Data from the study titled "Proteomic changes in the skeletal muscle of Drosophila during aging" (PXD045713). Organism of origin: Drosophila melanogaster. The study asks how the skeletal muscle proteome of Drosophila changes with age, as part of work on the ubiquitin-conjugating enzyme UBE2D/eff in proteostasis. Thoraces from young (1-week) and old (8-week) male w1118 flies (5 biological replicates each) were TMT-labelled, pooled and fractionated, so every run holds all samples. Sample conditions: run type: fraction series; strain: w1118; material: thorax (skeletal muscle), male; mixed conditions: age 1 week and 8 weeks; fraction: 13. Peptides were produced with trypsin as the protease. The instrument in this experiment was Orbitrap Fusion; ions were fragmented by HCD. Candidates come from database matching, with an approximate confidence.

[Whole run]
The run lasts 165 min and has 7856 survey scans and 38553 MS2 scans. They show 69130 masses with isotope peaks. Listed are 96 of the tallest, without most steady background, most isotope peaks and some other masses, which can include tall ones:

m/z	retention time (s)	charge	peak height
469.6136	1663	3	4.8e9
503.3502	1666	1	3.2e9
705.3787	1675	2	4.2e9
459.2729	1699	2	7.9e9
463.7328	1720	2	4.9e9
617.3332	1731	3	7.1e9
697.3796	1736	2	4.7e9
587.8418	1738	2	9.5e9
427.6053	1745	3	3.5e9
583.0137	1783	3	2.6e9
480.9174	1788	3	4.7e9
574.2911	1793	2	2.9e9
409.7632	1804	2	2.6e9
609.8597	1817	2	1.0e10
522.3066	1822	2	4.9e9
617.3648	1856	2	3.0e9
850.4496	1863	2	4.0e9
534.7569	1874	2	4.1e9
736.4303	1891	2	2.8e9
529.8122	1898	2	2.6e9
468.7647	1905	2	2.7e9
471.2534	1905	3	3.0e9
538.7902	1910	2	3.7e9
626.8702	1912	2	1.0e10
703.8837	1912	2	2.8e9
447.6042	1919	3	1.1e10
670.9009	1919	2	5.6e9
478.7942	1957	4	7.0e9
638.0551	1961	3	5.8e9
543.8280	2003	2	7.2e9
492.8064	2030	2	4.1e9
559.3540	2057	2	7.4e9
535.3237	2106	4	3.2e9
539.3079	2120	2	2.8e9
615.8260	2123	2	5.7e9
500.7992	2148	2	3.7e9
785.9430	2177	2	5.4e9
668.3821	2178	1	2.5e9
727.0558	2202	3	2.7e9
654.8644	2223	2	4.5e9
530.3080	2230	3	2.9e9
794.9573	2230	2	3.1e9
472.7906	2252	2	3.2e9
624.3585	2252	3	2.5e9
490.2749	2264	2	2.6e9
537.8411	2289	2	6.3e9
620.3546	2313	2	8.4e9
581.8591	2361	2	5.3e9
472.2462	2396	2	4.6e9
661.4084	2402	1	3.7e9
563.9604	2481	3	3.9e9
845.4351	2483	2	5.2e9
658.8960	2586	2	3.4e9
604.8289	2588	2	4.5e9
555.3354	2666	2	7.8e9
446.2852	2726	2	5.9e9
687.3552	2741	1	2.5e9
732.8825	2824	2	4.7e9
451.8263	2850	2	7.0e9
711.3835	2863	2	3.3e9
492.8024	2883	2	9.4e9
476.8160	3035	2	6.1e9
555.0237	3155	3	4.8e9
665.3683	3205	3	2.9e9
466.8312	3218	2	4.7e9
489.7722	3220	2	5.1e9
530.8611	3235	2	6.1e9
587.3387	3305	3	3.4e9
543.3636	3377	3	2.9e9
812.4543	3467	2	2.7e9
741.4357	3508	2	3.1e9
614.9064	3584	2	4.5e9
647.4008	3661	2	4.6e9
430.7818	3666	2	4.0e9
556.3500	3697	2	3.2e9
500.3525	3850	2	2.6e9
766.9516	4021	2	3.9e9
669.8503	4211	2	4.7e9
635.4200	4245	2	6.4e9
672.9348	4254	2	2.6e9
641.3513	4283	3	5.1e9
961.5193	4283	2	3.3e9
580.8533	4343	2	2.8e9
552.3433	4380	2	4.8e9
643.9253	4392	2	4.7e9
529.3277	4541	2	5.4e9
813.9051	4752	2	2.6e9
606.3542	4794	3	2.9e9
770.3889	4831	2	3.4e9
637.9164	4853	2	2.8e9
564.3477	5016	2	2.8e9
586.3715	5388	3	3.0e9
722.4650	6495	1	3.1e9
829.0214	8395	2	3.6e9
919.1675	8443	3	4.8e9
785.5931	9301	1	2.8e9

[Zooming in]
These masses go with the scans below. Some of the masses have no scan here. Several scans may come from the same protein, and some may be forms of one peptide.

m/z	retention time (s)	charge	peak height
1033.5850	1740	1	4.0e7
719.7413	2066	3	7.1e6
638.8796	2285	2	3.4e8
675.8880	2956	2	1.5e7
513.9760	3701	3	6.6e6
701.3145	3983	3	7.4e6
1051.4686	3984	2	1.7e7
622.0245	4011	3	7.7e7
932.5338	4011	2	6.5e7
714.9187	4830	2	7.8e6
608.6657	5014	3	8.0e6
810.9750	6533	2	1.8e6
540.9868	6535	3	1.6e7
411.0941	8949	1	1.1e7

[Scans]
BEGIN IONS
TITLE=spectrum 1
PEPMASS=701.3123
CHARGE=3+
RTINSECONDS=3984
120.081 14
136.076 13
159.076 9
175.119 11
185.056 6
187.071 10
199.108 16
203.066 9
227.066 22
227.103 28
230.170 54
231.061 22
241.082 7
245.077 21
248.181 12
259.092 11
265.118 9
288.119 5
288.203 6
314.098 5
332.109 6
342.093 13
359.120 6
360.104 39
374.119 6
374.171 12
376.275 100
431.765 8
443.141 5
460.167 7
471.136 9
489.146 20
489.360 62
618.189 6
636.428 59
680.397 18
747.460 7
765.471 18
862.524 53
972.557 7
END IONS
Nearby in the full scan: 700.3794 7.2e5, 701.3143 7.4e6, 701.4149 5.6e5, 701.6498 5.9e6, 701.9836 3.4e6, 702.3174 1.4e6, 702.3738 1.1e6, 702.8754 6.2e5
Assignment: [+42.0106]-SDDEEYTGEGDPEFIK[+229.1629] - firm
Assignments:
y1	376.28
y2	489.36
y3	636.43
y4	765.47
y5	862.52
y5++	431.77
b2	245.08
b3	360.10
b4	489.15
b5	618.19
y4-H2O	747.46
b2-H2O	227.07
b3-H2O	342.09
b4-H2O	471.14
a3	332.11
internal-TG	159.08
internal-GE	187.07
internal-PE-CO	199.11
internal-DD-CO	203.07
internal-PE	227.10
internal-DD	231.06
internal-EE-H2O	241.08
internal-EE	259.09
internal-YT	265.12
internal-TGE	288.12
internal-GEGD	359.12
internal-DEE	374.12
internal-PEF	374.17
imm(F)	120.08
imm(Y)	136.08
intact tag	230.17

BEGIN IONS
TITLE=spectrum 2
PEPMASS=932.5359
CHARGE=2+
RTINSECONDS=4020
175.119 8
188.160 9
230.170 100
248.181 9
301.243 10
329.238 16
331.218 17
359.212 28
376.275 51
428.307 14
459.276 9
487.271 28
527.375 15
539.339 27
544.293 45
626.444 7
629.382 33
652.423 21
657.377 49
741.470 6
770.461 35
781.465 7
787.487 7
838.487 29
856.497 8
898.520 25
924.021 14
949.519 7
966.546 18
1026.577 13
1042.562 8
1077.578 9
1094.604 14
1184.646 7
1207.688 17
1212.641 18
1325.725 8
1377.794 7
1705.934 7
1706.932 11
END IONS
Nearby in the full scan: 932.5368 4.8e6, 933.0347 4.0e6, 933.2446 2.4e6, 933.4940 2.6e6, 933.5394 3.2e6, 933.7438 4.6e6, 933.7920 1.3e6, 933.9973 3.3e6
Assignment: [+229.1629]-EQGILQQGELYK[+229.1629] - firm
Assignments:
y1	376.28
y2	539.34
y3	652.42
y4	781.47
y5	838.49
y6	966.55
y7	1094.60
y8	1207.69
y10	1377.79
b1	359.21
b2	487.27
b3	544.29
b4	657.38
b5	770.46
b6	898.52
b7	1026.58
b9	1212.64
b10	1325.73
y6-NH3	949.52
y7-NH3	1077.58
a1	331.22
a2	459.28
a4	629.38
a9	1184.65
p-NH3++	924.02
intact tag	230.17

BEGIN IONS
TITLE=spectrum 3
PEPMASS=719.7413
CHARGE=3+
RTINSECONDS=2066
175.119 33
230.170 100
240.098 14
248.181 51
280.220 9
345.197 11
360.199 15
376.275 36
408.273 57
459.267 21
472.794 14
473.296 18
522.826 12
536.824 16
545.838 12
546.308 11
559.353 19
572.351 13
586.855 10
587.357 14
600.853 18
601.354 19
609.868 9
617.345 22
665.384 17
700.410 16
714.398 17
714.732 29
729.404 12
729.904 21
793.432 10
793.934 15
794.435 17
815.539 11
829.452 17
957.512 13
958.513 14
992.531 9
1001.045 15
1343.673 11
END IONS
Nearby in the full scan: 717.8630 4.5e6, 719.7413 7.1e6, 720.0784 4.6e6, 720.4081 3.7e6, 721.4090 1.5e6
Assignment: [+229.1629]-K[+229.1629]LDEQQQEQIVANR - firm
Assignments:
y1	175.12
y3	360.20
y4	459.27
y5	572.35
y6	700.41
y7	829.45
y8	957.51
b3	815.54
b3++	408.27
b4++	472.79
b5++	536.82
b6++	600.85
b8++	729.40
b9++	793.43
intact tag	230.17
b6++ M+1	601.35
b8++ M+1	729.90
b9++ M+1	793.93
b9++ M+2	794.44
y8 M+1	958.51

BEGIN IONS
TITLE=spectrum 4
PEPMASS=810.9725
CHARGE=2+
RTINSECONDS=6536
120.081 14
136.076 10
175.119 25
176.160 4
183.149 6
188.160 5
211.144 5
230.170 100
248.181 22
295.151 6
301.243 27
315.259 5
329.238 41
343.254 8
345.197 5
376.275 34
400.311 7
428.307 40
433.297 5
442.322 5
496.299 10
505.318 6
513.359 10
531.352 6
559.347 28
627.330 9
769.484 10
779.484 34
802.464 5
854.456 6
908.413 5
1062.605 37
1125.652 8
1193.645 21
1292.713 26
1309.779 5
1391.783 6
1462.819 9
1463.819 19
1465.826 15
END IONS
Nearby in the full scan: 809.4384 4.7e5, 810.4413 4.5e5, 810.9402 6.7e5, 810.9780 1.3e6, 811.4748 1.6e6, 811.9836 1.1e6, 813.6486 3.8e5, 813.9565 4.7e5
Assignment: [+229.1629]-VVMPILNELAHR - good
Assignments:
y1	175.12
y4	496.30
y9	1062.61
y10	1193.65
y11	1292.71
b1	329.24
b2	428.31
b3	559.35
b5	769.48
b8	1125.65
b10	1309.78
y2-NH3	295.15
a1	301.24
a2	400.31
a3	531.35
p-NH3++	802.46
internal-PI-CO	183.15
internal-PI	211.14
intact tag	230.17

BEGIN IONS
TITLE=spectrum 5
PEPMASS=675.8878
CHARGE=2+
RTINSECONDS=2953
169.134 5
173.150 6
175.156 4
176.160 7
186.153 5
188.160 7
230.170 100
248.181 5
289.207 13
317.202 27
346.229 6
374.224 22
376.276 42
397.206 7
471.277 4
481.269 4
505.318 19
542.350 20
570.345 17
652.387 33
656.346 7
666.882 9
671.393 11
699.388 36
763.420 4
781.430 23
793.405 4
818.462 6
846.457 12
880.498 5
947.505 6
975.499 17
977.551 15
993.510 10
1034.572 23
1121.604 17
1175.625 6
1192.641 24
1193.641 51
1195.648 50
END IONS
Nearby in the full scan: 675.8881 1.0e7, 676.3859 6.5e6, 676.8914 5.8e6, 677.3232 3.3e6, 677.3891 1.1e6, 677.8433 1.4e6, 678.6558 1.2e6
Assignment: [+229.1629]-SGPVEFEK[+229.1629] - firm
Assignments:
y1	376.28
y2	505.32
y3	652.39
y4	781.43
y5	880.50
y6	977.55
y7	1034.57
b1	317.20
b2	374.22
b3	471.28
b4	570.35
b5	699.39
b6	846.46
b7	975.50
y4-H2O	763.42
a1	289.21
a2	346.23
a4	542.35
a5	671.39
a6	818.46
a7	947.51
p-H2O++	666.88
intact tag	230.17

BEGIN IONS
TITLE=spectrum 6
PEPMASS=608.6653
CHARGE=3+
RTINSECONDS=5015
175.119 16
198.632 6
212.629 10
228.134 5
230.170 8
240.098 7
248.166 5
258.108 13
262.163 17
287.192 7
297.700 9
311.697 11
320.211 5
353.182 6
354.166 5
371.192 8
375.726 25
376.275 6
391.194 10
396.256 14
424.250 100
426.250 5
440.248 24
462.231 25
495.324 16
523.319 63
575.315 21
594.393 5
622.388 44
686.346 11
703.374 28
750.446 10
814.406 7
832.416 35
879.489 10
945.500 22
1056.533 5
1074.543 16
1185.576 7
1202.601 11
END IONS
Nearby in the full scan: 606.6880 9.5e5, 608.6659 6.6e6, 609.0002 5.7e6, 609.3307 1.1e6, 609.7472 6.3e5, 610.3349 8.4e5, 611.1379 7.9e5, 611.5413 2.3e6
Assignment: [+229.1629]-GHVVQELEQLASER - firm
Assignments:
y1	175.12
y3	391.19
y4	462.23
y5	575.32
y6	703.37
y7	832.42
y8	945.50
y9	1074.54
y10	1202.60
b1	287.19
b2	424.25
b2++	212.63
b3	523.32
b3++	262.16
b4	622.39
b4++	311.70
b5	750.45
b5++	375.73
b6	879.49
b6++	440.25
y6-NH3	686.35
y7-H2O	814.41
y9-H2O	1056.53
y10-NH3	1185.58
a2	396.26
a3	495.32
a4	594.39
internal-VQ	228.13
internal-QE-H2O	240.10
internal-QE	258.11
internal-QEL-H2O	353.18
internal-QEL	371.19
intact tag	230.17

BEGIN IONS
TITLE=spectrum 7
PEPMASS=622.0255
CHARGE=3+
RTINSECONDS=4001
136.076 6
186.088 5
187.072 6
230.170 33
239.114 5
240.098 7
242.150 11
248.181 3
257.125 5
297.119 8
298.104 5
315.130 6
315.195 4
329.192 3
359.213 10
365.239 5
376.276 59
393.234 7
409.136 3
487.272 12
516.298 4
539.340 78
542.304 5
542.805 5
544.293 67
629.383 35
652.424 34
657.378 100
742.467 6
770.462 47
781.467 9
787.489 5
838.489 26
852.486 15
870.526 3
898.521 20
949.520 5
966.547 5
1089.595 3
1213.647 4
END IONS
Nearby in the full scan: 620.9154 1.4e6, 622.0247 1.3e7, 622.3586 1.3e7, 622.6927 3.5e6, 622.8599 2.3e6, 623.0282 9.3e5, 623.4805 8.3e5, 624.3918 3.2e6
Same neutral mass as scan 2, in a different charge state and at about the same time. Recurring here: scan 2's b5, b6, y1, y2, y3, y4, y5 and y6.
Assignment: [+229.1629]-EQGILQQGELYK[+229.1629] - firm
Assignments:
y1	376.28
y2	539.34
y3	652.42
y4	781.47
y5	838.49
y6	966.55
b1	359.21
b2	487.27
b3	544.29
b4	657.38
b5	770.46
b6	898.52
y6-NH3	949.52
a3	516.30
a4	629.38
a5	742.47
a6	870.53
internal-QG	186.09
internal-GE	187.07
internal-LQ	242.15
internal-QQ	257.13
internal-QGE-H2O	297.12
internal-QGE	315.13
imm(Y)	136.08
intact tag	230.17

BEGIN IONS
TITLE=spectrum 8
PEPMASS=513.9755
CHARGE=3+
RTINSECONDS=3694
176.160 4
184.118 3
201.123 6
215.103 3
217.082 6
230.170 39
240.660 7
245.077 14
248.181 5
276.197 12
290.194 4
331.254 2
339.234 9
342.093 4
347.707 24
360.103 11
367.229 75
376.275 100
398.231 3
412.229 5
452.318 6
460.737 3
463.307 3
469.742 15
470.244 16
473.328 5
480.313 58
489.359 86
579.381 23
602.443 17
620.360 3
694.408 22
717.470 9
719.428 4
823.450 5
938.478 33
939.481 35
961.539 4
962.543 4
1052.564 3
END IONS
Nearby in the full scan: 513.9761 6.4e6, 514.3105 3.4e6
Assignment: [+229.1629]-HLVDEDLLK[+229.1629] - firm
Assignments:
y1	376.28
y2	489.36
y3	602.44
y4	717.47
y6	961.54
b1	367.23
b1++	184.12
b2	480.31
b2++	240.66
b3	579.38
b3++	290.19
b4	694.41
b4++	347.71
b5	823.45
b5++	412.23
b6	938.48
b6++	469.74
b6-H2O++	460.74
a1	339.23
a2	452.32
internal-VD	215.10
internal-DE-CO	217.08
internal-DE	245.08
internal-DED-H2O	342.09
internal-DED	360.10
intact tag	230.17
b6++ M+1	470.24
b6 M+1	939.48
y6 M+1	962.54

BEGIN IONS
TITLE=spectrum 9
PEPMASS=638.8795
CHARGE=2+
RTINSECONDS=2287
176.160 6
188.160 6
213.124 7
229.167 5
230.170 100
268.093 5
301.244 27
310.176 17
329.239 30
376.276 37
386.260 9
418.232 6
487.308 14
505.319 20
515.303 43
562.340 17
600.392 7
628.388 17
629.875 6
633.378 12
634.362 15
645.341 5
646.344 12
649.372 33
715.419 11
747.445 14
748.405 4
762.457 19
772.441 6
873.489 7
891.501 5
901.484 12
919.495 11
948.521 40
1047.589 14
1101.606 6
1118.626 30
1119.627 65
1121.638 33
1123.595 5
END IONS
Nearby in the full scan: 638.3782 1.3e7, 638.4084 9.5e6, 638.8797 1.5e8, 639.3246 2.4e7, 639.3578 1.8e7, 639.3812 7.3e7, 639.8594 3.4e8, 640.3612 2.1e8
Assignment: [+229.1629]-VGEISGEK[+229.1629] - firm
Assignments:
y1	376.28
y2	505.32
y3	562.34
y4	649.37
y5	762.46
y6	891.50
y7	948.52
b1	329.24
b2	386.26
b3	515.30
b4	628.39
b5	715.42
b6	772.44
b7	901.48
y6-H2O	873.49
a1	301.24
a3	487.31
a4	600.39
p-H2O++	629.88
intact tag	230.17

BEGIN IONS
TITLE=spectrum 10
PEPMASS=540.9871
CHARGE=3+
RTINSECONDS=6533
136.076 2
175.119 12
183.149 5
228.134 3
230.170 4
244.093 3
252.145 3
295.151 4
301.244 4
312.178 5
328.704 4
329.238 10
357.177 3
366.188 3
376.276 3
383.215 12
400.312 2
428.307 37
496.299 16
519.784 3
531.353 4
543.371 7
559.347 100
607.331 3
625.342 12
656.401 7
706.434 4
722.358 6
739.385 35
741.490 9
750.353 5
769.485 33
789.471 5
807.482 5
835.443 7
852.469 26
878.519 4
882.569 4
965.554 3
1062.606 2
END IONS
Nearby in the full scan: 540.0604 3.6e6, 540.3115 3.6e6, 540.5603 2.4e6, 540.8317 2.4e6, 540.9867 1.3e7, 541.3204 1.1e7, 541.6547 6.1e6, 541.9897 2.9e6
The same neutral mass as scan 4, in a different charge state and at about the same time. The peaks in common include scan 4's b1, b2, b3, b5, y1, y4 and y9.
Assignment: [+229.1629]-VVMPILNELAHR - firm
Assignments:
y1	175.12
y2	312.18
y3	383.22
y4	496.30
y5	625.34
y6	739.39
y7	852.47
y8	965.55
y9	1062.61
b1	329.24
b2	428.31
b3	559.35
b4	656.40
b5	769.49
b6	882.57
y2-NH3	295.15
y3-NH3	366.19
y5-H2O	607.33
y6-NH3	722.36
y7-NH3	835.44
a1	301.24
a2	400.31
a3	531.35
a5	741.49
internal-LN	228.13
internal-NE	244.09
internal-LNE	357.18
intact tag	230.17

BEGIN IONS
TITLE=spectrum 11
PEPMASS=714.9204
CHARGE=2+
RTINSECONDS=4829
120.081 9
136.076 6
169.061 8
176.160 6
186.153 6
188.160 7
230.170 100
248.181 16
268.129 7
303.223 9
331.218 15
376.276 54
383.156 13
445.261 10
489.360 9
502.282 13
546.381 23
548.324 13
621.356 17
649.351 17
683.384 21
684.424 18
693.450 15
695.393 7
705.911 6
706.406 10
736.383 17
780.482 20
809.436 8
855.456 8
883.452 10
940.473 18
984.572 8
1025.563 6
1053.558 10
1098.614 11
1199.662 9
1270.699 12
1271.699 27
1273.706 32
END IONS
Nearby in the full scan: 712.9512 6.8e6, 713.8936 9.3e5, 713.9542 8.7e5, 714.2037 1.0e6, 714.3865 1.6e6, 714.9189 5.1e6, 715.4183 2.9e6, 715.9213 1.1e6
Assignment: [+229.1629]-TNGFSFGLK[+229.1629] - good
Assignments:
y1	376.28
y2	489.36
y3	546.38
y4	693.45
y5	780.48
y7	984.57
y8	1098.61
b1	331.22
b2	445.26
b3	502.28
b4	649.35
b5	736.38
b6	883.45
b7	940.47
b8	1053.56
a1	303.22
a4	621.36
a6	855.46
a8	1025.56
p-H2O++	705.91
p-NH3++	706.41
imm(F)	120.08
intact tag	230.17

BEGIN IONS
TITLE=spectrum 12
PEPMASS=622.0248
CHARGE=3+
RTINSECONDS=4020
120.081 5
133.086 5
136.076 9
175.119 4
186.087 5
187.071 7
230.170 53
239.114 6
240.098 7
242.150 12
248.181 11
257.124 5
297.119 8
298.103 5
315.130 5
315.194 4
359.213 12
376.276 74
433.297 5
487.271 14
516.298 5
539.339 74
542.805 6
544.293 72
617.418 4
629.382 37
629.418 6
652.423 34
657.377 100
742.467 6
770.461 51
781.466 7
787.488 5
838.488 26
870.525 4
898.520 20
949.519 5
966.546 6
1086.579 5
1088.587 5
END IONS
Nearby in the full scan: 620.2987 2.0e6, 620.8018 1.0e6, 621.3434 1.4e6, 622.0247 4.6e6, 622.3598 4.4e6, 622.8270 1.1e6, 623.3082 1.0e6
The same precursor as scan 7 and at about the same time. Shared peaks include scan 7's b5, b6, y1, y2, y3, y4, y5 and y6.
Assignment: [+229.1629]-EQGILQQGELYK[+229.1629] - firm
Assignments:
y1	376.28
y2	539.34
y3	652.42
y4	781.47
y5	838.49
y6	966.55
b1	359.21
b2	487.27
b3	544.29
b4	657.38
b5	770.46
b6	898.52
y6-NH3	949.52
a3	516.30
a4	629.38
a5	742.47
a6	870.53
internal-QG	186.09
internal-GE	187.07
internal-LQ	242.15
internal-QQ	257.12
internal-QGE-H2O	297.12
internal-QGE	315.13
imm(Y)	136.08
intact tag	230.17

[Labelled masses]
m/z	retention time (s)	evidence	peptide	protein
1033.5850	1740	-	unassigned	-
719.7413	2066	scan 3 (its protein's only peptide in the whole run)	[+229.1629]-K[+229.1629]LDEQQQEQIVANR	cGMP-dependent protein kinase (Q9VL34) (rests on one peptide)
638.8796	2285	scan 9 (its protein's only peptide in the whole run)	[+229.1629]-VGEISGEK[+229.1629]	Qsox1 (rests on one peptide)
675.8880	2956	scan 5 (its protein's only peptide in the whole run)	[+229.1629]-SGPVEFEK[+229.1629]	Bx42 (rests on one peptide)
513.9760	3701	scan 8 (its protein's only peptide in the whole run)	[+229.1629]-HLVDEDLLK[+229.1629]	Cyp40 (rests on one peptide)
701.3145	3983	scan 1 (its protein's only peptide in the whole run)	[+42.0106]-SDDEEYTGEGDPEFIK[+229.1629]	Isoform 6 of Troponin T, skeletal muscle (P19351-6) (or a close relative) (rests on one peptide)
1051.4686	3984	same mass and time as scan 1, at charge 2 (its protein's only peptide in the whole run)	[+42.0106]-SDDEEYTGEGDPEFIK[+229.1629]	Isoform 6 of Troponin T, skeletal muscle (P19351-6) (or a close relative) (rests on one peptide)
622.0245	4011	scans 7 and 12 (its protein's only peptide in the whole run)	[+229.1629]-EQGILQQGELYK[+229.1629]	Rpn6 (rests on one peptide)
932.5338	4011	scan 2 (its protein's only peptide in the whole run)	[+229.1629]-EQGILQQGELYK[+229.1629]	Rpn6 (rests on one peptide)
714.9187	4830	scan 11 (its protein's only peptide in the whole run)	[+229.1629]-TNGFSFGLK[+229.1629]	Nup50 (rests on one peptide)
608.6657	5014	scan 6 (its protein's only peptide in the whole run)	[+229.1629]-GHVVQELEQLASER	Nucleolar protein 16 (Q8MZ24) (rests on one peptide)
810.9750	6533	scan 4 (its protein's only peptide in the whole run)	[+229.1629]-VVMPILNELAHR	Ugt36A1 (rests on one peptide)
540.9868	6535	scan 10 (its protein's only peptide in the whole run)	[+229.1629]-VVMPILNELAHR	Ugt36A1 (rests on one peptide)
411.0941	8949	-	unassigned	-